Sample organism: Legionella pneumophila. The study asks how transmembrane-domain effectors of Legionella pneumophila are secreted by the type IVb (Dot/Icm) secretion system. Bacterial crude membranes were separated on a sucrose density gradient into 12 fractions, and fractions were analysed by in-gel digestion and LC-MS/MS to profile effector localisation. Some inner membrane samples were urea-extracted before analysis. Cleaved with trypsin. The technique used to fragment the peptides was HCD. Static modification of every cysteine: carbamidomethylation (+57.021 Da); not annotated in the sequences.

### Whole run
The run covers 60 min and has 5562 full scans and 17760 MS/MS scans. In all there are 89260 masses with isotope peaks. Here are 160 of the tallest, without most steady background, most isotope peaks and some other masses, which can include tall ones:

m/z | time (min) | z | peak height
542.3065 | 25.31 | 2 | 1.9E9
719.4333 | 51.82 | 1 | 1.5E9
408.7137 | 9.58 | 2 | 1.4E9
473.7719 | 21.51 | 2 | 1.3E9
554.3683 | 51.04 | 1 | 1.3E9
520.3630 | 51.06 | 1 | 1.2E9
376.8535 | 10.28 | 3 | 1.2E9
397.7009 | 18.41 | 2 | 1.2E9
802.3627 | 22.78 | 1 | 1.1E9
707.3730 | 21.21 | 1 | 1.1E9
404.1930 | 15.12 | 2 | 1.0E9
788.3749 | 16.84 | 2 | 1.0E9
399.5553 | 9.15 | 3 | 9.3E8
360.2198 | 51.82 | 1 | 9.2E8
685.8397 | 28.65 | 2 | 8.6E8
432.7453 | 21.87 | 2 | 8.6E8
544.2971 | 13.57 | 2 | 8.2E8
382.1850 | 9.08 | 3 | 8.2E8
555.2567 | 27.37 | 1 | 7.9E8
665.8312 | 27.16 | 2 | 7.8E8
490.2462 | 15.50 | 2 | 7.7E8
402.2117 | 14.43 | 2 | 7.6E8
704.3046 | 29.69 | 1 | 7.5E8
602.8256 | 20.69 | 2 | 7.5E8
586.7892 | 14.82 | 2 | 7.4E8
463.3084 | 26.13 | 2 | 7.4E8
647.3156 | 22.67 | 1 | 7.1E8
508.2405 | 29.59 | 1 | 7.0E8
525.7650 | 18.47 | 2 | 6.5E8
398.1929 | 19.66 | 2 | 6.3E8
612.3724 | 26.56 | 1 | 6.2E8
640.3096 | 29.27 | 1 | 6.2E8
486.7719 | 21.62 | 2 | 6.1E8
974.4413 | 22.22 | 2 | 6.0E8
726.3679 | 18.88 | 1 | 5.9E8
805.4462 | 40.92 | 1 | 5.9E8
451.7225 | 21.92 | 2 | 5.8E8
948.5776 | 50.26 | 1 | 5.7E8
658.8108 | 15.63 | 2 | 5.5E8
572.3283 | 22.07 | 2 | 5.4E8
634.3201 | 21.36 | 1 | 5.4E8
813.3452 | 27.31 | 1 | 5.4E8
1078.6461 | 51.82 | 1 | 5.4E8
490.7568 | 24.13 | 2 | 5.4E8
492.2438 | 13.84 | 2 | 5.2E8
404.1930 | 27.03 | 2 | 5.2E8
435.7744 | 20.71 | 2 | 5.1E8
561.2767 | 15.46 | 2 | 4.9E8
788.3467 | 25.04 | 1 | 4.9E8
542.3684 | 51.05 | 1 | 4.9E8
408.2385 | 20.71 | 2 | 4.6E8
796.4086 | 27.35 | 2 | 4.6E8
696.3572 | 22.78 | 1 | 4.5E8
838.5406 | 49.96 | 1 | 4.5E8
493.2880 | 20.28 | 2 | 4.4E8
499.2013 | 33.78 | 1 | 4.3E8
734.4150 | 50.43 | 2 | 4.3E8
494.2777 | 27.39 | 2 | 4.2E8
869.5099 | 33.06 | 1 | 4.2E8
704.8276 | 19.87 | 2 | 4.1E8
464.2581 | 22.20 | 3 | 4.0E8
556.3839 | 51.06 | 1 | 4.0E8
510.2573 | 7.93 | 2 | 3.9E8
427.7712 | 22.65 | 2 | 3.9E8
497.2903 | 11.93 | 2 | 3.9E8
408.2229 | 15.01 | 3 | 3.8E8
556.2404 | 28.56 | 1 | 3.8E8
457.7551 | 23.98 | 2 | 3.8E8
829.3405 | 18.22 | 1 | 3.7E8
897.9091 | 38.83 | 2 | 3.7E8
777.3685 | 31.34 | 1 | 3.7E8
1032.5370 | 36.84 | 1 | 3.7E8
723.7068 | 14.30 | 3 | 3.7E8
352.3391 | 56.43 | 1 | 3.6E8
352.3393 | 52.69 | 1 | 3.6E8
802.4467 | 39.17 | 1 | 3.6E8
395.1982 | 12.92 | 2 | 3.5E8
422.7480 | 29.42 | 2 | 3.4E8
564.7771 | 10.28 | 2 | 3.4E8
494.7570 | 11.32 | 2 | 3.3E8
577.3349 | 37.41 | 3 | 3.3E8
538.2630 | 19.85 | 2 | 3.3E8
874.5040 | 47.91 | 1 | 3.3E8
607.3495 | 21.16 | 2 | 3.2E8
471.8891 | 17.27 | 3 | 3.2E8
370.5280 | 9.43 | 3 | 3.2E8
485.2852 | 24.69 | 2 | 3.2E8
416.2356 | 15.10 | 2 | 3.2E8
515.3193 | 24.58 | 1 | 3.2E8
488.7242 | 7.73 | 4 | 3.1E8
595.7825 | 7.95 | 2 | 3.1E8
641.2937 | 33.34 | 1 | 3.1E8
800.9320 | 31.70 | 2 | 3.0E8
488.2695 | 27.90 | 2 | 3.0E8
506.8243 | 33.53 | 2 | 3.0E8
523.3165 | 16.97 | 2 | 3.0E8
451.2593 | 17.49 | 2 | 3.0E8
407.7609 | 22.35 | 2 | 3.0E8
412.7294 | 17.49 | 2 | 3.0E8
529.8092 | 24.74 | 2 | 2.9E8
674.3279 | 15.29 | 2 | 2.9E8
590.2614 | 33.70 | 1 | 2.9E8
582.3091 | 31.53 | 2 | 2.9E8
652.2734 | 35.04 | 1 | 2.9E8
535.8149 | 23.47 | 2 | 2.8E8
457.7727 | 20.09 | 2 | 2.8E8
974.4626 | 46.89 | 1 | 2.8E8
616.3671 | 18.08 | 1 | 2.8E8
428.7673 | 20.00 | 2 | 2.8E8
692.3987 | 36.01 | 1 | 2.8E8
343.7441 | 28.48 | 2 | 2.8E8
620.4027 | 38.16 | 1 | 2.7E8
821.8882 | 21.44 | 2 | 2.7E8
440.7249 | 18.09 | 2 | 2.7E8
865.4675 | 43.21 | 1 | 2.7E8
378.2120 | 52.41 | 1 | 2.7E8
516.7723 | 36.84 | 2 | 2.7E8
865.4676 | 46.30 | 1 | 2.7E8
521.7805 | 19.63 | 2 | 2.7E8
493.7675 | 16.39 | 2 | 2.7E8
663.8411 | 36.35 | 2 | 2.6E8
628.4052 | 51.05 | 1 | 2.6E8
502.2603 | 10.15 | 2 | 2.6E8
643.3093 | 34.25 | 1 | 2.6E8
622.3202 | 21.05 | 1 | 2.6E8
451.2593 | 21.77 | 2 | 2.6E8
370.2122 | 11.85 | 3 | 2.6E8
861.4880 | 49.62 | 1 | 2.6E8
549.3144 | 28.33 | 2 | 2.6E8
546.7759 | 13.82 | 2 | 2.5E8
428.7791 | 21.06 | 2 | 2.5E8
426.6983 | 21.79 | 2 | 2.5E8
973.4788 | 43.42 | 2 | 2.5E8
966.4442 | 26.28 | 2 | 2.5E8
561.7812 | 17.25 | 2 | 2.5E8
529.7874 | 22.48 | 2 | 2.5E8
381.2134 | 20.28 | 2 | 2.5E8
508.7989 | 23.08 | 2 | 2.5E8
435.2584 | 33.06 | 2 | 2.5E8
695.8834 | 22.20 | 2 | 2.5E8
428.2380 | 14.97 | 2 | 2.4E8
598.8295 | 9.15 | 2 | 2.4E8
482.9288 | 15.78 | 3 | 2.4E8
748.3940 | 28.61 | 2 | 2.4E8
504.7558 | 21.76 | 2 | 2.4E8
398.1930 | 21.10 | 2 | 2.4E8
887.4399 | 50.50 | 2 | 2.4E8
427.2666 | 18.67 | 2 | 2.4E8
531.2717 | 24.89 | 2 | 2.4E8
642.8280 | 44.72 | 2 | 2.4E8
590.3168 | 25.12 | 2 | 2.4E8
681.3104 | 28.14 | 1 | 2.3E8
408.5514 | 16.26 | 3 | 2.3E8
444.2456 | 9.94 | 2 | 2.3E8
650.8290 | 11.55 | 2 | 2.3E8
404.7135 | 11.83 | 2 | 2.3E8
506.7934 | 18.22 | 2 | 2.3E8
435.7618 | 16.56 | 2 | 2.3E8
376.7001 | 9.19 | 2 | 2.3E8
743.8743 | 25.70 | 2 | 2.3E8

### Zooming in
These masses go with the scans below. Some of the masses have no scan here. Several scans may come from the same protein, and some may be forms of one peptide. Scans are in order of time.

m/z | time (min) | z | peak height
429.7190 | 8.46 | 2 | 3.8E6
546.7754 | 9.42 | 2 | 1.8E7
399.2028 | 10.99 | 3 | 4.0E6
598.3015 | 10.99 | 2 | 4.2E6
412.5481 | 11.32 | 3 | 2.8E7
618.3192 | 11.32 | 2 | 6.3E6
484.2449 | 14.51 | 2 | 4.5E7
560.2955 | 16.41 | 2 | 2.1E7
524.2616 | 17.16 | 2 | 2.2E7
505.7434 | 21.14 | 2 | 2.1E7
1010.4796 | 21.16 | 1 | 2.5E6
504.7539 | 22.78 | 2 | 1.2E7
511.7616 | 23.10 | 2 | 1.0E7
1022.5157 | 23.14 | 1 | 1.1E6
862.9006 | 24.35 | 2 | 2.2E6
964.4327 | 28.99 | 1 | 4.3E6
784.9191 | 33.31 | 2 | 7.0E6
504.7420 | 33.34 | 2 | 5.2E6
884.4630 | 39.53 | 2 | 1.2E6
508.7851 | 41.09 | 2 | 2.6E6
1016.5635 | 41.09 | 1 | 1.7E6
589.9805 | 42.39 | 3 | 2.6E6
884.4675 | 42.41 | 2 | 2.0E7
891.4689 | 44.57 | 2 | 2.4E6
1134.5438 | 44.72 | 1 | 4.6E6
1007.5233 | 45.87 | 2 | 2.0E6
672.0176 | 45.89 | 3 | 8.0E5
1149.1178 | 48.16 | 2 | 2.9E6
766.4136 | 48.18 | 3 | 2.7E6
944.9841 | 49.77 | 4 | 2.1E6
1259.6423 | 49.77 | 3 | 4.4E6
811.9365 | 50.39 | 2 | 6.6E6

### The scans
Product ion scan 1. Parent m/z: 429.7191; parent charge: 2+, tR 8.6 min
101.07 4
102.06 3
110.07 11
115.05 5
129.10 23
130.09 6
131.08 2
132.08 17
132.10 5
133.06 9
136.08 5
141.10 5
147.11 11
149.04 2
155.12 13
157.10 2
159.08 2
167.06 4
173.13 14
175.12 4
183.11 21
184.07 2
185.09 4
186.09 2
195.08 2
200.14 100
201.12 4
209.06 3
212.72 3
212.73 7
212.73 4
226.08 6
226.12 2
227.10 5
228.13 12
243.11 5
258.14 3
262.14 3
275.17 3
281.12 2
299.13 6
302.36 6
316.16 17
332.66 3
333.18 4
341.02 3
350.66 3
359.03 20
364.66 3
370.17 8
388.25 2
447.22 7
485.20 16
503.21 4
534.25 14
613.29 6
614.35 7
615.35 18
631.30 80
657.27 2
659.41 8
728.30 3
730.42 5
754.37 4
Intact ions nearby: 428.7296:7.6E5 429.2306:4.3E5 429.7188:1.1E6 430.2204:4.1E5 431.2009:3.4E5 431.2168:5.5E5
Shortlist: {"NLPSNADK": "confident"}
Source protein: IcmE protein (icmE, O53087)
Fragment ions:
- 129.10: y(1)-H2O
- 130.09: y(1)-NH3
- 147.11: y(1)
- 157.10: internal PS-CO
- 185.09: internal PS
- 186.09: internal NA
- 200.14: a(2)
- 228.13: b(2)
- 262.14: y(2)
- 281.12: internal PSN-H2O
- 299.13: internal PSN
- 316.16: y(6)++
- 333.18: y(3)
- 370.17: internal PSNA
- 447.22: y(4)
- 485.20: internal PSNAD
- 534.25: y(5)
- 613.29: y(6)-H2O
- 631.30: y(6)

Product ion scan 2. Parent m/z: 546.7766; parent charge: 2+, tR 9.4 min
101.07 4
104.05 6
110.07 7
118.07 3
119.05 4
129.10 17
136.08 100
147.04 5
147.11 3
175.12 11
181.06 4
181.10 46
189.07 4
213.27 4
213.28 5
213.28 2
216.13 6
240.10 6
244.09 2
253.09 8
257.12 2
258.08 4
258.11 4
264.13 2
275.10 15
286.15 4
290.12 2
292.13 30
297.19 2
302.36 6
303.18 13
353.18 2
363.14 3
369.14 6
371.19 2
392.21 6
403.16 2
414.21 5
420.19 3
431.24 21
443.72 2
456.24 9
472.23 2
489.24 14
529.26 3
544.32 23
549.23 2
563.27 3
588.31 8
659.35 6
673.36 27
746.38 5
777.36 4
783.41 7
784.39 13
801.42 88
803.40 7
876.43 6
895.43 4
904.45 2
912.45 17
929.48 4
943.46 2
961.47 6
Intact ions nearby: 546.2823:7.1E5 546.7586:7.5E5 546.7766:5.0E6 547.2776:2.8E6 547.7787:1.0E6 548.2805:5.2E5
Shortlist: {"YQQEIQQR": "confident"}
Source protein: IcmE protein (icmE, O53087)
Fragment ions:
- 101.07: immonium Q
- 136.08: immonium Y
- 175.12: y(1)
- 240.10: internal QE-H2O
- 257.12: internal QQ
- 258.11: internal QE
- 264.13: a(2)
- 275.10: b(2)-NH3
- 286.15: y(2)-NH3
- 292.13: b(2)
- 303.18: y(2)
- 353.18: internal QEI-H2O
- 371.19: internal QEI
- 392.21: y(6)-H2O++
- 403.16: b(3)-NH3
- 414.21: y(3)-NH3
- 420.19: b(3)
- 431.24: y(3)
- 456.24: y(7)-H2O++
- 544.32: y(4)
- 549.23: b(4)
- 673.36: y(5)
- 783.41: y(6)-H2O
- 784.39: y(6)-NH3
- 801.42: y(6)
- 912.45: y(7)-NH3
- 929.48: y(7)

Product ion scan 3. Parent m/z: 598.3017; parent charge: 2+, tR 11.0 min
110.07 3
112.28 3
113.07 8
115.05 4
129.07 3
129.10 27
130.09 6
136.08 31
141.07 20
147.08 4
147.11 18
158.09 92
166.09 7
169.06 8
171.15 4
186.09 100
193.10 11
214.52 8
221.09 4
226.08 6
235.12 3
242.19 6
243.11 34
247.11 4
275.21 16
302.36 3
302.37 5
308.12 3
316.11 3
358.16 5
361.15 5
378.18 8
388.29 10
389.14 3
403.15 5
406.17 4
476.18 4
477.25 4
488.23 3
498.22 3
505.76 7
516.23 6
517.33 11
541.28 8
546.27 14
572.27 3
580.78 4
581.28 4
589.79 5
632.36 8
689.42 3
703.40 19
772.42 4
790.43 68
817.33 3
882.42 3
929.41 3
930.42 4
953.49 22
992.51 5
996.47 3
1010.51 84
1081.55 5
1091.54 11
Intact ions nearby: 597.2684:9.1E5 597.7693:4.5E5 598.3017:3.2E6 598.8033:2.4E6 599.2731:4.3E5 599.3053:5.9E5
Shortlist: {"NAGYSADELKK": "confident"}
Source protein: IcmE protein (icmE, O53087)
Fragment ions:
- 129.07: internal AG
- 129.10: y(1)-H2O
- 130.09: y(1)-NH3
- 136.08: immonium Y
- 147.11: y(1)
- 158.09: a(2)
- 169.06: b(2)-NH3
- 186.09: b(2)
- 193.10: internal GY-CO
- 221.09: internal GY
- 226.08: b(3)-NH3
- 242.19: internal LK
- 243.11: b(3)
- 275.21: y(2)
- 308.12: internal GYS
- 316.11: internal ADE
- 358.16: internal DEL
- 378.18: a(4)
- 388.29: y(3)
- 389.14: b(4)-NH3
- 403.15: internal SADE
- 406.17: b(4)
- 476.18: b(5)-NH3
- 477.25: y(8)++
- 505.76: y(9)++
- 517.33: y(4)
- 541.28: y(10)++
- 589.79: precursor-NH3++
- 632.36: y(5)
- 703.40: y(6)
- 772.42: y(7)-H2O
- 790.43: y(7)
- 953.49: y(8)
- 992.51: y(9)-H2O
- 1010.51: y(9)
- 1081.55: y(10)

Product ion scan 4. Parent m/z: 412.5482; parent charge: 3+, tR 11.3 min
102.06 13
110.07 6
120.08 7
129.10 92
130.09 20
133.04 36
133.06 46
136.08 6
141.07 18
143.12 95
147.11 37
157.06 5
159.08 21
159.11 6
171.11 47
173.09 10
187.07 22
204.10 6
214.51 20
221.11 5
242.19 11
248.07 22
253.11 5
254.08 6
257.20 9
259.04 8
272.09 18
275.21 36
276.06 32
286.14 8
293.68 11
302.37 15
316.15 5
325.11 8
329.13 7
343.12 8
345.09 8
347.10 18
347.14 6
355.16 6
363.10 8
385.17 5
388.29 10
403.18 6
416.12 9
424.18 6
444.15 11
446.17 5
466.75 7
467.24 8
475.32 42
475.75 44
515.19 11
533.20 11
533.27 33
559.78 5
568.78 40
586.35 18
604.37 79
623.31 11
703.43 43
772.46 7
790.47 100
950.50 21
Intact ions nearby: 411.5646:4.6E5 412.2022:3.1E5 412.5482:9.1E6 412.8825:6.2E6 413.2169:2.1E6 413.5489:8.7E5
Shortlist: {"VADCSVESLKK": "confident"}
Source protein: IcmE protein (icmE, O53087)
Fragment ions:
- 102.06: immonium E
- 129.10: y(1)-H2O
- 130.09: y(1)-NH3
- 133.04: immonium C(cam)
- 143.12: a(2)
- 147.11: y(1)
- 159.08: internal AD-CO
- 171.11: b(2)
- 187.07: internal AD
- 242.19: internal LK
- 248.07: internal CS
- 257.20: y(2)-H2O
- 275.21: y(2)
- 276.06: internal DC
- 286.14: b(3)
- 293.68: y(5)-H2O++
- 316.15: internal SVE
- 329.13: internal CSV-H2O
- 345.09: internal DCS-H2O
- 347.10: internal ADC
- 347.14: internal CSV
- 363.10: internal DCS
- 388.29: y(3)
- 403.18: internal SVES
- 446.17: b(4)
- 466.75: y(8)-H2O++
- 467.24: y(8)-NH3++
- 475.32: y(4)
- 475.75: y(8)++
- 515.19: b(5)-H2O
- 533.20: b(5)
- 533.27: y(9)++
- 559.78: y(10)-H2O++
- 568.78: y(10)++
- 586.35: y(5)-H2O
- 604.37: y(5)
- 703.43: y(6)
- 772.46: y(7)-H2O
- 790.47: y(7)
- 950.50: y(8)

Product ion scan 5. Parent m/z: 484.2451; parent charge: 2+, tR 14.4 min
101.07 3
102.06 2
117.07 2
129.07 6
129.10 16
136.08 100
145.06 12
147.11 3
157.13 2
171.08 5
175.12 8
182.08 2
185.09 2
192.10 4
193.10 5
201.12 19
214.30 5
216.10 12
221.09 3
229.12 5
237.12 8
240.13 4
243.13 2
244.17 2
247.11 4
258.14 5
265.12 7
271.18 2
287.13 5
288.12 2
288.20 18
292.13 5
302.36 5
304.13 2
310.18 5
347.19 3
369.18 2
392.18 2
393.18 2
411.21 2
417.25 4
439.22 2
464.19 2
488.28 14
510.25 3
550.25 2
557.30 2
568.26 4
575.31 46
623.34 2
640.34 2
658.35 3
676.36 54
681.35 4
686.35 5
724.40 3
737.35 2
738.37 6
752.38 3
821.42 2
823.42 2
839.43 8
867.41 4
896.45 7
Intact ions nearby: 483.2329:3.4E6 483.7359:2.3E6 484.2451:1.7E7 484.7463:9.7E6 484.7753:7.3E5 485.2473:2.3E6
Shortlist: {"AGYTSAELR": "confident"}
Source protein: IcmE protein (icmE, O53087)
Fragment ions:
- 101.07: a(2)
- 102.06: immonium E
- 129.07: b(2)
- 136.08: immonium Y
- 175.12: y(1)
- 193.10: internal GY-CO
- 221.09: internal GY
- 237.12: internal YT-CO
- 243.13: internal EL
- 247.11: internal YT-H2O
- 265.12: internal YT
- 271.18: y(2)-NH3
- 288.12: internal SAE
- 288.20: y(2)
- 292.13: b(3)
- 393.18: b(4)
- 411.21: y(7)-H2O++
- 417.25: y(3)
- 488.28: y(4)
- 557.30: y(5)-H2O
- 575.31: y(5)
- 658.35: y(6)-H2O
- 676.36: y(6)
- 821.42: y(7)-H2O
- 839.43: y(7)
- 896.45: y(8)
Apparently also in the isolation window: VEDIYAEK/2 at m/z 483.74, with y(1) 147.11, b(2) 229.12, y(3) 347.19, y(4) 510.25, y(5) 623.34, y(6) 738.37, y(7) 867.41

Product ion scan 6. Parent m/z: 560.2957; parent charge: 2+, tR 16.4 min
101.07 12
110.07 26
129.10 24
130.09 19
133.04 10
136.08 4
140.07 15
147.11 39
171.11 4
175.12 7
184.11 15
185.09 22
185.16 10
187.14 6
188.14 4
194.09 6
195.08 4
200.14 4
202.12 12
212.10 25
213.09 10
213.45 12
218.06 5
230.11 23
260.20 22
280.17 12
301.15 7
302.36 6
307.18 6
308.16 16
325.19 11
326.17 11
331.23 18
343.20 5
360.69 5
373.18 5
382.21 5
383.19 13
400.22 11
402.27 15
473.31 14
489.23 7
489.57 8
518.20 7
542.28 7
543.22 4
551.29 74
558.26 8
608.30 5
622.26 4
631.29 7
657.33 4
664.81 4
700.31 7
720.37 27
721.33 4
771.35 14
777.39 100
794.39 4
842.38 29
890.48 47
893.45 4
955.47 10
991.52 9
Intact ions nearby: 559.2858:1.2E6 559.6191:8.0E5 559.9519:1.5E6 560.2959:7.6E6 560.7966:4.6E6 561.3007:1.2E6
Shortlist: {"QTLGCSAAALK": "confident"}
Source protein: IcmE protein (icmE, O53087)
Fragment ions:
- 101.07: a(1)
- 129.10: y(1)-H2O
- 130.09: y(1)-NH3
- 133.04: immonium C(cam)
- 147.11: y(1)
- 171.11: internal LG
- 202.12: a(2)
- 212.10: b(2)-H2O
- 213.09: b(2)-NH3
- 218.06: internal GC
- 230.11: b(2)
- 260.20: y(2)
- 301.15: internal SAAA
- 325.19: b(3)-H2O
- 326.17: b(3)-NH3
- 331.23: y(3)
- 343.20: b(3)
- 360.69: y(7)++
- 382.21: b(4)-H2O
- 383.19: b(4)-NH3
- 400.22: b(4)
- 402.27: y(4)
- 473.31: y(5)
- 543.22: b(5)-NH3
- 551.29: precursor-H2O++
- 700.31: b(7)-H2O
- 720.37: y(7)
- 771.35: b(8)-H2O
- 777.39: y(8)
- 842.38: b(9)-H2O
- 890.48: y(9)
- 955.47: b(10)-H2O
- 991.52: y(10)

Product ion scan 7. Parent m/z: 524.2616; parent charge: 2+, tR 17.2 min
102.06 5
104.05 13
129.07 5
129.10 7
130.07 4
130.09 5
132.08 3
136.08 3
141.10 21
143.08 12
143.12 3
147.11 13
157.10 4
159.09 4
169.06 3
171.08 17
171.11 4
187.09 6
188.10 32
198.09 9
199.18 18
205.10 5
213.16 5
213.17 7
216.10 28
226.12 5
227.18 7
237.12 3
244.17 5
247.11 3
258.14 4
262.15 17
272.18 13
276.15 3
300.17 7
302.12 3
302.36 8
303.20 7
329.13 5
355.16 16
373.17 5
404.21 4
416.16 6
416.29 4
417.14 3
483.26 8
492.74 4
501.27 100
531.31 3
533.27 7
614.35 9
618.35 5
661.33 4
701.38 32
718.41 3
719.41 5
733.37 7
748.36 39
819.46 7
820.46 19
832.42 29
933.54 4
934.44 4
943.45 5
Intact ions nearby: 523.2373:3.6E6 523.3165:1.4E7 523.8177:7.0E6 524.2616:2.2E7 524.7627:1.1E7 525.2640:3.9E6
Shortlist: {"NTMSIPGAEK": "confident"}
Source protein: IcmE protein (icmE, O53087)
Fragment ions:
- 102.06: immonium E
- 104.05: immonium M
- 129.07: internal GA
- 129.10: y(1)-H2O
- 130.09: y(1)-NH3
- 147.11: y(1)
- 188.10: a(2)
- 198.09: b(2)-H2O
- 216.10: b(2)
- 226.12: internal PGA
- 258.14: y(2)-H2O
- 276.15: y(2)
- 329.13: b(3)-H2O
- 355.16: internal PGAE
- 404.21: y(4)
- 416.16: b(4)-H2O
- 417.14: b(4)-NH3
- 483.26: y(5)-H2O
- 501.27: y(5)
- 614.35: y(6)
- 701.38: y(7)
- 832.42: y(8)

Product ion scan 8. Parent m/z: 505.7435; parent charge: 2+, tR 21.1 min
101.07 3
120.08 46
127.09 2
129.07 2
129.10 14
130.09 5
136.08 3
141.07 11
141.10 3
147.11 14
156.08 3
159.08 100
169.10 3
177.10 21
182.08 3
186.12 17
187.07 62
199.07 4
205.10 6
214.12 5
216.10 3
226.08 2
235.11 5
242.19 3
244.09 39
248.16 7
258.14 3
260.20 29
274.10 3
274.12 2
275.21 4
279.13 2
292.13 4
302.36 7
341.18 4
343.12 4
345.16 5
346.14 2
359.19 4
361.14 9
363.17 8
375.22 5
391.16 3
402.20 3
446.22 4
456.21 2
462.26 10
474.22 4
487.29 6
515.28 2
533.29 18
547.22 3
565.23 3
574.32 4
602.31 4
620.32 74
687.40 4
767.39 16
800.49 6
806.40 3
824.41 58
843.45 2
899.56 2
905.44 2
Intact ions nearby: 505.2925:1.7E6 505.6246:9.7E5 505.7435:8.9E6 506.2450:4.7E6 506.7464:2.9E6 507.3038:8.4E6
Shortlist: {"DAGFSASDLK": "confident"}
Source protein: IcmE protein (icmE, O53087)
Fragment ions:
- 101.07: internal AG-CO
- 120.08: immonium F
- 129.07: internal AG
- 129.10: y(1)-H2O
- 130.09: y(1)-NH3
- 147.11: y(1)
- 159.08: a(2)
- 177.10: internal GF-CO
- 187.07: b(2)
- 205.10: internal GF
- 216.10: a(3)
- 226.08: b(3)-H2O
- 235.11: internal FS
- 242.19: y(2)-H2O
- 244.09: b(3)
- 258.14: y(5)-H2O++
- 260.20: y(2)
- 274.10: internal ASD
- 274.12: internal GFS-H2O
- 292.13: internal GFS
- 361.14: internal SASD
- 363.17: a(4)
- 375.22: y(3)
- 391.16: b(4)
- 462.26: y(4)
- 515.28: y(5)-H2O
- 533.29: y(5)
- 602.31: y(6)-H2O
- 620.32: y(6)
- 767.39: y(7)
- 806.40: y(8)-H2O
- 824.41: y(8)

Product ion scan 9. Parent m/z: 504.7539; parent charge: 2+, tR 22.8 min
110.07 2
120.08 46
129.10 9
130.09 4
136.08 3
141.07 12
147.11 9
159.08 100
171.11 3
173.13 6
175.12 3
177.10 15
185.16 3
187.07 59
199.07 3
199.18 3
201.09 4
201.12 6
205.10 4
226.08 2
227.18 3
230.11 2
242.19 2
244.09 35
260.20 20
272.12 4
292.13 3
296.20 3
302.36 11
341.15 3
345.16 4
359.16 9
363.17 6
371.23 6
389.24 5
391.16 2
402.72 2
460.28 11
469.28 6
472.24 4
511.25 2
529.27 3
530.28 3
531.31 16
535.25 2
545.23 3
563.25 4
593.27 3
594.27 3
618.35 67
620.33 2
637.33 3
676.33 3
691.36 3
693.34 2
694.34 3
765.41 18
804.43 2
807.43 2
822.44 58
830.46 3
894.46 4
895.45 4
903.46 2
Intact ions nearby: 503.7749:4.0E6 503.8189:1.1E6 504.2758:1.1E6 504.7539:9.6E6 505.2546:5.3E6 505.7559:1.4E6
Shortlist: {"DAGFSAAELK": "confident"}
Source protein: IcmE protein (icmE, O53087)
Fragment ions:
- 120.08: immonium F
- 129.10: y(1)-H2O
- 130.09: y(1)-NH3
- 147.11: y(1)
- 159.08: a(2)
- 177.10: internal GF-CO
- 187.07: b(2)
- 201.09: internal AE
- 205.10: internal GF
- 226.08: b(3)-H2O
- 230.11: internal SAA
- 242.19: y(2)-H2O
- 244.09: b(3)
- 260.20: y(2)
- 272.12: internal AAE
- 292.13: internal GFS
- 359.16: internal SAAE
- 363.17: a(4)
- 371.23: y(3)-H2O
- 389.24: y(3)
- 391.16: b(4)
- 402.72: y(8)-H2O++
- 460.28: y(4)
- 531.31: y(5)
- 618.35: y(6)
- 765.41: y(7)
- 804.43: y(8)-H2O
- 822.44: y(8)

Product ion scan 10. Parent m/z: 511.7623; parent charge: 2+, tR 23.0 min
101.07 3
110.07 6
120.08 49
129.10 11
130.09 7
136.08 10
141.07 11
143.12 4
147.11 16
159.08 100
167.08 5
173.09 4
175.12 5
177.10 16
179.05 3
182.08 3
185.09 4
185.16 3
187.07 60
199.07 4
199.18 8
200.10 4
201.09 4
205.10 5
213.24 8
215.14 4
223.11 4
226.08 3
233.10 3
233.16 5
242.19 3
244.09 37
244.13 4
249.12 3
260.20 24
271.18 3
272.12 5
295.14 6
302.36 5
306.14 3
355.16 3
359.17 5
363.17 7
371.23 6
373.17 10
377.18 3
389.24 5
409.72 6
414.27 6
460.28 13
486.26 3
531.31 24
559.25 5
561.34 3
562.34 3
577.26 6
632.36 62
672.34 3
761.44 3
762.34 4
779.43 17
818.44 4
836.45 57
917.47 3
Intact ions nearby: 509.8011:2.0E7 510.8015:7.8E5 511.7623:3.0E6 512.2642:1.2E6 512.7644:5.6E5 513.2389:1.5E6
Shortlist: {"DAGFTAAELK": "confident"}
Source protein: IcmE protein (icmE, O53087)
Fragment ions:
- 120.08: immonium F
- 129.10: y(1)-H2O
- 130.09: y(1)-NH3
- 147.11: y(1)
- 159.08: a(2)
- 173.09: internal TA
- 177.10: internal GF-CO
- 187.07: b(2)
- 201.09: internal AE
- 205.10: internal GF
- 226.08: b(3)-H2O
- 242.19: y(2)-H2O
- 244.09: b(3)
- 244.13: internal TAA
- 249.12: internal FT
- 260.20: y(2)
- 272.12: internal AAE
- 306.14: internal GFT
- 371.23: y(3)-H2O
- 373.17: internal TAAE
- 377.18: internal AGFT
- 389.24: y(3)
- 409.72: y(8)-H2O++
- 460.28: y(4)
- 531.31: y(5)
- 632.36: y(6)
- 779.43: y(7)
- 818.44: y(8)-H2O
- 836.45: y(8)

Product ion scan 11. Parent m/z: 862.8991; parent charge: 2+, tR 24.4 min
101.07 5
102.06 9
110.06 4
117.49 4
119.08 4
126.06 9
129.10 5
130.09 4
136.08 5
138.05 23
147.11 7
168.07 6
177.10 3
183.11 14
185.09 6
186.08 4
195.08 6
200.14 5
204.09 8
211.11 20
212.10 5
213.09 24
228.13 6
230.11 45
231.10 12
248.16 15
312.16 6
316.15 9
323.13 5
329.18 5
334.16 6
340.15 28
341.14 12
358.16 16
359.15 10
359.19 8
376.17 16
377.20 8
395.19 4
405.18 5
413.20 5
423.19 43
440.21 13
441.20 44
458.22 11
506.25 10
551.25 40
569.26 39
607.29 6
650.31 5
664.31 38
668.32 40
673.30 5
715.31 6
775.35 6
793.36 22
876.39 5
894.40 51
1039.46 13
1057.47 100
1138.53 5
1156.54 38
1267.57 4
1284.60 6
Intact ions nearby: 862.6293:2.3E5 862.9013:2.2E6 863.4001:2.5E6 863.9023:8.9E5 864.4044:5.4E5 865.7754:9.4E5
Shortlist: {"[Gln->pyro-Glu]-QVETQVYTEGTEETK": "confident"}
Source protein: IcmE protein (icmE, O53087)
Fragment ions:
- 101.07: immonium Q
- 102.06: immonium E
- 129.10: y(1)-H2O
- 130.09: y(1)-NH3
- 136.08: immonium Y
- 147.11: y(1)
- 183.11: a(2)
- 200.14: internal QV-CO
- 211.11: b(2)
- 212.10: internal TQ-H2O
- 213.09: internal ET-H2O
- 228.13: internal QV
- 230.11: internal TQ
- 231.10: internal ET
- 248.16: y(2)
- 312.16: a(3)
- 329.18: internal TQV
- 340.15: b(3)
- 341.14: internal ETQ-H2O
- 359.15: internal ETQ
- 359.19: y(3)-H2O
- 377.20: y(3)
- 413.20: a(4)
- 423.19: b(4)-H2O
- 441.20: b(4)
- 458.22: internal VETQ
- 506.25: y(4)
- 551.25: b(5)-H2O
- 569.26: b(5)
- 607.29: y(5)
- 650.31: b(6)-H2O
- 664.31: y(6)
- 668.32: b(6)
- 775.35: y(7)-H2O
- 793.36: y(7)
- 876.39: y(8)-H2O
- 894.40: y(8)
- 1039.46: y(9)-H2O
- 1057.47: y(9)
- 1138.53: y(10)-H2O
- 1156.54: y(10)
- 1267.57: y(11)-NH3
- 1284.60: y(11)

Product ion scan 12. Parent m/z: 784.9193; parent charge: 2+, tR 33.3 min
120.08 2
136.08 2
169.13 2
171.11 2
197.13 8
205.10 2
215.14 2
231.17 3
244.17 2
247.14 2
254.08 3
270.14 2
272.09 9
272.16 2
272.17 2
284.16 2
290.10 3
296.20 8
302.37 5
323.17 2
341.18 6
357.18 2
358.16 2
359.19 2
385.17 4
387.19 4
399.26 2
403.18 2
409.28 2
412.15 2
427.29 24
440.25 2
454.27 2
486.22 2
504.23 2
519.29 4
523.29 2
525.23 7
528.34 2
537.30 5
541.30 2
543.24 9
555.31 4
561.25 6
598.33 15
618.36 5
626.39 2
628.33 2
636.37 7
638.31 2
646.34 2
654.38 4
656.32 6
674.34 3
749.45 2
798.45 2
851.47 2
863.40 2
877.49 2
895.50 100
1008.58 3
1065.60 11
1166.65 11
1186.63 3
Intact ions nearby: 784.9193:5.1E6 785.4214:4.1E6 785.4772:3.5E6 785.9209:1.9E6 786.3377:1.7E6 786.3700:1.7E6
Shortlist: {"DSSITGIPSIPGATPR": "confident"}
Source protein: IcmE protein (icmE, O53087)
Fragment ions:
- 171.11: internal GI
- 197.13: internal IT-H2O
- 215.14: internal IT
- 270.14: internal ATP
- 272.09: b(3)-H2O
- 272.16: internal ITG
- 272.17: y(2)
- 290.10: b(3)
- 359.19: internal SITG
- 385.17: b(4)-H2O
- 403.18: b(4)
- 486.22: b(5)-H2O
- 504.23: b(5)
- 523.29: internal PSIPGA
- 543.24: b(6)-H2O
- 561.25: b(6)
- 598.33: y(6)
- 646.34: a(7)
- 656.32: b(7)-H2O
- 674.34: b(7)
- 798.45: y(8)
- 877.49: y(9)-H2O
- 895.50: y(9)
- 1008.58: y(10)
- 1065.60: y(11)
- 1166.65: y(12)

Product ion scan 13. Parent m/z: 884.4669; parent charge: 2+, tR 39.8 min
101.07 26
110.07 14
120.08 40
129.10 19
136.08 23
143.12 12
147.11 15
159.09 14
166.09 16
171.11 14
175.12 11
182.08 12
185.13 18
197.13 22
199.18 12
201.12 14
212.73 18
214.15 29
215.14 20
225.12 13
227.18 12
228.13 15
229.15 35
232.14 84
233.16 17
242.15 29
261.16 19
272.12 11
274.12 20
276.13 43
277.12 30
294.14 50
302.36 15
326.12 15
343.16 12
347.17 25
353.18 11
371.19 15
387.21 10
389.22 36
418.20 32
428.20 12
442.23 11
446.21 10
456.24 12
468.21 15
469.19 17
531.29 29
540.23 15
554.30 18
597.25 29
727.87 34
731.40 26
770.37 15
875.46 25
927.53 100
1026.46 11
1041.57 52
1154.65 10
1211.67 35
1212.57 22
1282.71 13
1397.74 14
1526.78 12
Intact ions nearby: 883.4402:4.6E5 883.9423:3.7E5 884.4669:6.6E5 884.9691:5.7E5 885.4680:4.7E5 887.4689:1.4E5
Shortlist: {"QLEDAGLNPVSIIADGR": "confident"}
Source protein: IcmE protein (icmE, O53087)
Fragment ions:
- 101.07: a(1)
- 143.12: internal GL-CO
- 171.11: internal GL
- 175.12: y(1)
- 185.13: internal IA
- 197.13: internal PV
- 199.18: internal II-CO
- 201.12: internal SI
- 214.15: a(2)
- 225.12: b(2)-NH3
- 227.18: internal II
- 228.13: internal LN
- 232.14: y(2)
- 242.15: b(2)
- 347.17: y(3)
- 353.18: b(3)-H2O
- 371.19: b(3)
- 418.20: y(4)
- 468.21: b(4)-H2O
- 469.19: b(4)-NH3
- 531.29: y(5)
- 540.23: b(5)-NH3
- 597.25: b(6)-NH3
- 731.40: y(7)
- 875.46: precursor-H2O++
- 927.53: y(9)
- 1041.57: y(10)
- 1154.65: y(11)
- 1211.67: y(12)
- 1282.71: y(13)
- 1397.74: y(14)
- 1526.78: y(15)

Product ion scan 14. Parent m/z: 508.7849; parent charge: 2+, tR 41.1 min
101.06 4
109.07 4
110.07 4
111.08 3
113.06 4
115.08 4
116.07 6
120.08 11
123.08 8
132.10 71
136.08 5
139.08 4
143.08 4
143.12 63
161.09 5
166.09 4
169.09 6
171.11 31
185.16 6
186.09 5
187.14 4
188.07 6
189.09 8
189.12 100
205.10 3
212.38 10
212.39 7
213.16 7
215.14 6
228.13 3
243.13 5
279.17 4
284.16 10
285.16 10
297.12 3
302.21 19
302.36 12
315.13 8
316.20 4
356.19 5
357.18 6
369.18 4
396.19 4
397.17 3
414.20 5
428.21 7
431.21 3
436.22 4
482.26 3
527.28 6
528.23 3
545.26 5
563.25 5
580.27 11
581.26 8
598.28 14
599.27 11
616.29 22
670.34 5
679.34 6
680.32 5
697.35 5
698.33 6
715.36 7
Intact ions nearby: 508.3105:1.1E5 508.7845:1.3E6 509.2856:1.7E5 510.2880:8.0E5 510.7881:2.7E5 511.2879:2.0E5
Shortlist: {"STLENAVIGL": "confident"}
Source protein: IcmE protein (icmE, O53087)
Fragment ions:
- 132.10: y(1)
- 161.09: a(2)
- 171.11: y(2)-H2O
- 185.16: internal VI-CO
- 186.09: internal NA
- 187.14: internal TL-CO
- 189.09: b(2)
- 189.12: y(2)
- 213.16: internal VI
- 215.14: internal TL
- 243.13: internal LE
- 284.16: b(3)-H2O
- 285.16: internal NAV
- 297.12: internal ENA-H2O
- 302.21: y(3)
- 315.13: internal ENA
- 357.18: internal LEN
- 414.20: internal ENAV
- 428.21: internal LENA
- 431.21: b(4)
- 528.23: b(5)-NH3
- 545.26: b(5)
- 598.28: b(6)-H2O
- 599.27: b(6)-NH3
- 616.29: b(6)
- 697.35: b(7)-H2O
- 698.33: b(7)-NH3
- 715.36: b(7)

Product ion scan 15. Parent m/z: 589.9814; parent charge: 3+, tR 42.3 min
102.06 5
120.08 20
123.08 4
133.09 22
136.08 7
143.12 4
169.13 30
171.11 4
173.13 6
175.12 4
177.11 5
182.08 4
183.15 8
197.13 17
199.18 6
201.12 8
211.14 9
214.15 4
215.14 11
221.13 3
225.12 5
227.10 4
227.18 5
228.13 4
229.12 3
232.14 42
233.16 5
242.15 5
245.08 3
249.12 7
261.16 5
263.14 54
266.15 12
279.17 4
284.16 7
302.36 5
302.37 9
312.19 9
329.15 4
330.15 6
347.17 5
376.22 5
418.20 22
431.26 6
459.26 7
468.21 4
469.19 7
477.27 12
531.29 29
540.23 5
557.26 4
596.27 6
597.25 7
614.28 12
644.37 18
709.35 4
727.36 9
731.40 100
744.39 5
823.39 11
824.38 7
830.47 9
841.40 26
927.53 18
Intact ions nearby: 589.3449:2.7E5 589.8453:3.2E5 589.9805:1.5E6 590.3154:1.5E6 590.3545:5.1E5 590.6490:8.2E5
The same neutral mass as scan 13, in a different charge state, but 3 min later. The peaks in common include scan 13's b(2), y(1), y(2), y(3), y(4), y(5), y(7) and y(9).
Shortlist: {"QLEDAGLNPVSIIADGR": "confident"}
Source protein: IcmE protein (icmE, O53087)
Fragment ions:
- 102.06: immonium E
- 143.12: internal GL-CO
- 169.13: internal PV-CO
- 171.11: internal GL
- 173.13: internal SI-CO
- 175.12: y(1)
- 197.13: internal PV
- 199.18: internal II-CO
- 201.12: internal SI
- 214.15: a(2)
- 225.12: b(2)-NH3
- 227.18: internal II
- 228.13: internal LN
- 232.14: y(2)
- 242.15: b(2)
- 245.08: internal ED
- 266.15: y(5)++
- 284.16: internal PVS
- 347.17: y(3)
- 418.20: y(4)
- 468.21: b(4)-H2O
- 469.19: b(4)-NH3
- 531.29: y(5)
- 540.23: b(5)-NH3
- 557.26: b(5)
- 596.27: b(6)-H2O
- 597.25: b(6)-NH3
- 614.28: b(6)
- 644.37: y(6)
- 709.35: b(7)-H2O
- 727.36: b(7)
- 731.40: y(7)
- 823.39: b(8)-H2O
- 824.38: b(8)-NH3
- 830.47: y(8)
- 841.40: b(8)
- 927.53: y(9)

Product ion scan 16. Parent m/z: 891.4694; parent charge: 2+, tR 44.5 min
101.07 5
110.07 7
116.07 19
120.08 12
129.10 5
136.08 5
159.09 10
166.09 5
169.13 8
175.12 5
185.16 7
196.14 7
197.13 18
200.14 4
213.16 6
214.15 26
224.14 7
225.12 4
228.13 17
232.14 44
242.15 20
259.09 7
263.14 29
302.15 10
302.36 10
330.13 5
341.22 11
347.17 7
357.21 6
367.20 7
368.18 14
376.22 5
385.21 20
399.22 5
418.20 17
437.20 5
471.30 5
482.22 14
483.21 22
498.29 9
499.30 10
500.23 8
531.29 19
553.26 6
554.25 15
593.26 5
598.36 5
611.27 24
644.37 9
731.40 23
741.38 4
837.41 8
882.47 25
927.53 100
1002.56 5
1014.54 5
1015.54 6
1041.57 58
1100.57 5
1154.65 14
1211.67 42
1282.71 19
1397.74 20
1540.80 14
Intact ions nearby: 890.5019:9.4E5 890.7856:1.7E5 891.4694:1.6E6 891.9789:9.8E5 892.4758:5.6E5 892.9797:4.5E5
Compared with scan 15, this peptide measures about 14.00 Da heavier. The peaks in common include scan 15's y(1), y(2), y(3), y(4), y(5), y(6), y(7) and y(9). Shifted by that mass: scan 15's b(7) to 741.38.
Shortlist: {"QLE[Methyl]DAGLNPVSIIADGR": "fairly confident"}
Source protein: IcmE protein (icmE, O53087)
Fragment ions:
- 101.07: a(1)
- 169.13: internal PV-CO
- 175.12: y(1)
- 197.13: internal PV
- 200.14: internal LN-CO
- 214.15: a(2)
- 224.14: b(2)-H2O
- 225.12: b(2)-NH3
- 228.13: internal LN
- 232.14: y(2)
- 242.15: b(2)
- 259.09: internal E[Methyl]D
- 330.13: internal E[Methyl]DA
- 347.17: y(3)
- 357.21: a(3)
- 367.20: b(3)-H2O
- 368.18: b(3)-NH3
- 385.21: b(3)
- 418.20: y(4)
- 482.22: b(4)-H2O
- 483.21: b(4)-NH3
- 500.23: b(4)
- 531.29: y(5)
- 553.26: b(5)-H2O
- 554.25: b(5)-NH3
- 611.27: b(6)-NH3
- 644.37: y(6)
- 731.40: y(7)
- 741.38: b(7)
- 837.41: b(8)-H2O
- 882.47: precursor-H2O++
- 927.53: y(9)
- 1041.57: y(10)
- 1154.65: y(11)
- 1211.67: y(12)
- 1282.71: y(13)
- 1397.74: y(14)
- 1540.80: y(15)

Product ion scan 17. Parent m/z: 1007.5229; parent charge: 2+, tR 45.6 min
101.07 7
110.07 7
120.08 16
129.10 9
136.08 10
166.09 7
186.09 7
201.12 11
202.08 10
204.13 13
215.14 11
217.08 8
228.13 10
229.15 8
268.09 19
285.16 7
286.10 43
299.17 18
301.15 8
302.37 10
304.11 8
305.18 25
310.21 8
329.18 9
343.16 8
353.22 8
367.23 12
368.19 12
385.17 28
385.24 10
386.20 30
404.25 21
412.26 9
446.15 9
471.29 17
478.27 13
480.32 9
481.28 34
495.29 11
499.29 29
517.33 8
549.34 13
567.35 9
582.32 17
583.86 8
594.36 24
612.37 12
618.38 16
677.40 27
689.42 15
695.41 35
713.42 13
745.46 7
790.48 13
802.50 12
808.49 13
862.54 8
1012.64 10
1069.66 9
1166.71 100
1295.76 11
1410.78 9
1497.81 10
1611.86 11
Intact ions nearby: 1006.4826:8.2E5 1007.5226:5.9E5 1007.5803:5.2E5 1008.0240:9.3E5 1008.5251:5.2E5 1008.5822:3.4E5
Shortlist: {"DTSVNSDEPGPILATIVTGK": "confident"}
Source protein: IcmE protein (icmE, O53087)
Fragment ions:
- 129.10: y(1)-H2O
- 204.13: y(2)
- 217.08: b(2)
- 286.10: b(3)-H2O
- 301.15: internal SVN
- 304.11: b(3)
- 305.18: y(3)
- 385.17: b(4)-H2O
- 385.24: internal ATIV
- 404.25: y(4)
- 446.15: internal NSDE
- 517.33: y(5)
- 549.34: internal PGPILA
- 583.86: y(12)++
- 618.38: y(6)
- 689.42: y(7)
- 802.50: y(8)
- 1012.64: y(10)
- 1069.66: y(11)
- 1166.71: y(12)
- 1295.76: y(13)
- 1410.78: y(14)
- 1497.81: y(15)
- 1611.86: y(16)

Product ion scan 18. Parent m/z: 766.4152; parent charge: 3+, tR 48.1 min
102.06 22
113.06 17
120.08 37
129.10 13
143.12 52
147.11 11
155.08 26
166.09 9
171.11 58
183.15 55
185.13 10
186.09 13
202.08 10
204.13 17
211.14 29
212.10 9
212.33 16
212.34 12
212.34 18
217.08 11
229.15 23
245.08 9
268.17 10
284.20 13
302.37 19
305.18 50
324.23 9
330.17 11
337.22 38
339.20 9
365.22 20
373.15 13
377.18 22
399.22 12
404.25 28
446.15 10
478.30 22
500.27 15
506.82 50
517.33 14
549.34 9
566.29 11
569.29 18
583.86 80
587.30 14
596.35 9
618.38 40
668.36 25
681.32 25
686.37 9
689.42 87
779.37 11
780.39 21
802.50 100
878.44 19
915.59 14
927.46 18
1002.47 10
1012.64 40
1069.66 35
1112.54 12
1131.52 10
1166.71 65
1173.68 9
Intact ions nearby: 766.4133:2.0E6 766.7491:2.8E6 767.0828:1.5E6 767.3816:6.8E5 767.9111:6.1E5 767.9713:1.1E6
Relative to scan 17, the neutral mass is about 283.19 Da heavier. The peaks in common include that scan's y(5), y(6), y(7), y(8), y(10), y(11), y(12) and y(12)++. Moved by the same mass: scan 17's b(2) to 500.27 (b(5) here), b(3) to 587.30 (b(6) here).
Shortlist: {"AVLDTSVNSDEPGPILATIVTGK": "confident"}
Source protein: IcmE protein (icmE, O53087)
Fragment ions:
- 102.06: immonium E
- 129.10: y(1)-H2O
- 143.12: a(2)
- 147.11: y(1)
- 155.08: internal PG
- 171.11: b(2)
- 183.15: internal PI-CO
- 185.13: internal LA
- 202.08: internal NS
- 204.13: y(2)
- 211.14: internal PI
- 217.08: internal DT
- 245.08: internal DE
- 268.17: internal GPI
- 284.20: b(3)
- 305.18: y(3)
- 324.23: internal PIL
- 330.17: internal LDT
- 365.22: internal PGPI
- 399.22: b(4)
- 404.25: y(4)
- 446.15: internal NSDE
- 478.30: internal PGPIL
- 500.27: b(5)
- 506.82: y(10)++
- 517.33: y(5)
- 549.34: internal PGPILA
- 569.29: b(6)-H2O
- 583.86: y(12)++
- 587.30: b(6)
- 618.38: y(6)
- 668.36: b(7)-H2O
- 686.37: b(7)
- 689.42: y(7)
- 802.50: y(8)
- 915.59: y(9)
- 1002.47: b(10)
- 1012.64: y(10)
- 1069.66: y(11)
- 1131.52: b(11)
- 1166.71: y(12)

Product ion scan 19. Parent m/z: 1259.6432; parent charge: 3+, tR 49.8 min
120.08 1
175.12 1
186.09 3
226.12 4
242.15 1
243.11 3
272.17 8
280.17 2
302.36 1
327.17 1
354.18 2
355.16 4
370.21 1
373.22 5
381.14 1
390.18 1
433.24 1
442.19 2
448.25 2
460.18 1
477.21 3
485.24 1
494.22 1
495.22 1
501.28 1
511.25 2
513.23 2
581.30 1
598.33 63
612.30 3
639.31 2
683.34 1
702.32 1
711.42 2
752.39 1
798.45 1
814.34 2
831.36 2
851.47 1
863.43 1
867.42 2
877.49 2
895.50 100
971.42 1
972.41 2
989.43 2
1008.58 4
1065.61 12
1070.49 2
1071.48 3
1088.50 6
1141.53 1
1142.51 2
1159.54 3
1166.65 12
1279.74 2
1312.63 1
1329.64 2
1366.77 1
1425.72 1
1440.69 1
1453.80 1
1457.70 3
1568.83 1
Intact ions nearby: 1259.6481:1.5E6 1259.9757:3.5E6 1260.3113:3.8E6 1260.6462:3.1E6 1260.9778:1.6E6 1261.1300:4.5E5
Relative to scan 12, this peptide measures about 2208.08 Da heavier. The peaks in common include that scan's y(2), y(6), y(8), y(9), y(10), y(11) and y(12).
Shortlist: {"NAGFSPQESAVAGLQGPDLQQLDSSITGIPSIPGATPR": "confident"}
Source protein: IcmE protein (icmE, O53087)
Fragment ions:
- 120.08: immonium F
- 175.12: y(1)
- 186.09: b(2)
- 226.12: internal PQ
- 242.15: internal LQ
- 243.11: b(3)
- 272.17: y(2)
- 327.17: internal PGAT
- 355.16: internal PQE
- 370.21: internal LQQ
- 373.22: y(3)
- 390.18: b(4)
- 442.19: internal SPQE
- 448.25: y(9)++
- 460.18: b(5)-NH3
- 477.21: b(5)
- 485.24: internal DLQQ
- 501.28: y(5)
- 513.23: internal PQESA
- 581.30: y(6)-NH3
- 598.33: y(6)
- 612.30: internal PQESAV
- 702.32: b(7)
- 711.42: y(7)
- 798.45: y(8)
- 814.34: b(8)-NH3
- 831.36: b(8)
- 877.49: y(9)-H2O
- 895.50: y(9)
- 971.42: b(10)-H2O
- 972.41: b(10)-NH3
- 989.43: b(10)
- 1008.58: y(10)
- 1065.61: y(11)
- 1070.49: b(11)-H2O
- 1071.48: b(11)-NH3
- 1088.50: b(11)
- 1141.53: b(12)-H2O
- 1142.51: b(12)-NH3
- 1159.54: b(12)
- 1166.65: y(12)
- 1279.74: y(13)
- 1312.63: b(14)-NH3
- 1329.64: b(14)
- 1366.77: y(14)
- 1440.69: b(15)-NH3
- 1453.80: y(15)
- 1457.70: b(15)
- 1568.83: y(16)

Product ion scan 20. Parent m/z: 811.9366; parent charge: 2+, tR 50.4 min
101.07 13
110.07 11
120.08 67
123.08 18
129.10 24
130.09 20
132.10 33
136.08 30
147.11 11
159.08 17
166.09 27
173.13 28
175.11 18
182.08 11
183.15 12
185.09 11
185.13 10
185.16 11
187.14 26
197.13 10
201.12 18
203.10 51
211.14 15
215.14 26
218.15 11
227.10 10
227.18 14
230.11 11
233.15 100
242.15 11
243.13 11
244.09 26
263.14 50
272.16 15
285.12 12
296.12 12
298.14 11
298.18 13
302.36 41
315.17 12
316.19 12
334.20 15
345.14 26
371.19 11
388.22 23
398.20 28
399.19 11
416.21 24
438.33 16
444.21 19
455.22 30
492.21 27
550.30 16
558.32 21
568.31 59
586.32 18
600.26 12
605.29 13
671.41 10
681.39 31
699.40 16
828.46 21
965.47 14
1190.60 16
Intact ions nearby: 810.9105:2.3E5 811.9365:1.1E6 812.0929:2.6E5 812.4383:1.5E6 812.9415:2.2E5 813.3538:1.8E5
Shortlist: {"SGTGLGILFTQDVTTI": "fairly confident"}
Source protein: IcmE protein (icmE, O53087)
Fragment ions:
- 101.07: immonium Q
- 120.08: immonium F
- 132.10: y(1)
- 215.14: y(2)-H2O
- 233.15: y(2)
- 272.16: internal TGL
- 285.12: b(4)-H2O
- 316.19: y(3)-H2O
- 334.20: y(3)
- 345.14: internal TQD
- 388.22: a(5)
- 398.20: b(5)-H2O
- 416.21: b(5)
- 444.21: internal TQDV
- 455.22: b(6)-H2O
- 492.21: internal FTQD
- 558.32: a(7)
- 568.31: b(7)-H2O
- 586.32: b(7)
- 671.41: a(8)
- 681.39: b(8)-H2O
- 699.40: b(8)
- 828.46: b(9)-H2O
- 1190.60: b(12)

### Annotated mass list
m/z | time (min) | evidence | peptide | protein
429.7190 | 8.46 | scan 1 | NLPSNADK | icmE
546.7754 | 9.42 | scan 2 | YQQEIQQR | icmE
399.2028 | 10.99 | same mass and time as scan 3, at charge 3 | NAGYSADELKK | icmE
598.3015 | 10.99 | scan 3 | NAGYSADELKK | icmE
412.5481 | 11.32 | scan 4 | VADCSVESLKK | icmE
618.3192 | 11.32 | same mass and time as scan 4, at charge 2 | VADCSVESLKK | icmE
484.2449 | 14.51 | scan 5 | AGYTSAELR | icmE
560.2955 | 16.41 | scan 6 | QTLGCSAAALK | icmE
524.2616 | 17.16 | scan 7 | NTMSIPGAEK | icmE
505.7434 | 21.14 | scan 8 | DAGFSASDLK | icmE
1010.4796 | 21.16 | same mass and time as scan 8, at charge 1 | DAGFSASDLK | icmE
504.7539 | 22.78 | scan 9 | DAGFSAAELK | icmE
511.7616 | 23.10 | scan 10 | DAGFTAAELK | icmE
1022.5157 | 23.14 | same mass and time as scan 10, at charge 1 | DAGFTAAELK | icmE
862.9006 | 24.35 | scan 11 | [Gln->pyro-Glu]-QVETQVYTEGTEETK | icmE
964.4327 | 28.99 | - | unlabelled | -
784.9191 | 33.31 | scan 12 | DSSITGIPSIPGATPR | icmE
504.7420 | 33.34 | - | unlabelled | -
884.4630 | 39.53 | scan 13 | QLEDAGLNPVSIIADGR | icmE
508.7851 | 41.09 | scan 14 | STLENAVIGL | icmE
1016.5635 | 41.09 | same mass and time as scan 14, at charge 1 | STLENAVIGL | icmE
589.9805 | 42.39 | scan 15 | QLEDAGLNPVSIIADGR | icmE
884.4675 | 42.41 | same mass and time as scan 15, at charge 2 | QLEDAGLNPVSIIADGR | icmE
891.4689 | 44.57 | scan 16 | QLE[Methyl]DAGLNPVSIIADGR | icmE
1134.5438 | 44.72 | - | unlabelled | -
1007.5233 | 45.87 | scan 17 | DTSVNSDEPGPILATIVTGK | icmE
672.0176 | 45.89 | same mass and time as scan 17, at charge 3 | DTSVNSDEPGPILATIVTGK | icmE
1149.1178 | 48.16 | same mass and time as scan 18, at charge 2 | AVLDTSVNSDEPGPILATIVTGK | icmE
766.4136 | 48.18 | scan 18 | AVLDTSVNSDEPGPILATIVTGK | icmE
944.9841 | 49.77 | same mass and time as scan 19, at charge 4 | NAGFSPQESAVAGLQGPDLQQLDSSITGIPSIPGATPR | icmE
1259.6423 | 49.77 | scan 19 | NAGFSPQESAVAGLQGPDLQQLDSSITGIPSIPGATPR | icmE
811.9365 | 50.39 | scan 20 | SGTGLGILFTQDVTTI | icmE

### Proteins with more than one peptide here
- Scans 1, 2, 3, 4, 5, 6, 7, 8, 9, 10, 11, 12, 13, 14, 15, 16, 17, 18, 19 and 20: 18 peptides of IcmE protein (icmE, O53087). These scans cover residues 503-530, 543-553, 564-573, 614-623, 664-673, 704-761, 790-797, 814-828, 871-893, 904-911, 917-926, 999-1008 and 1033-1048 of its 1048 residues.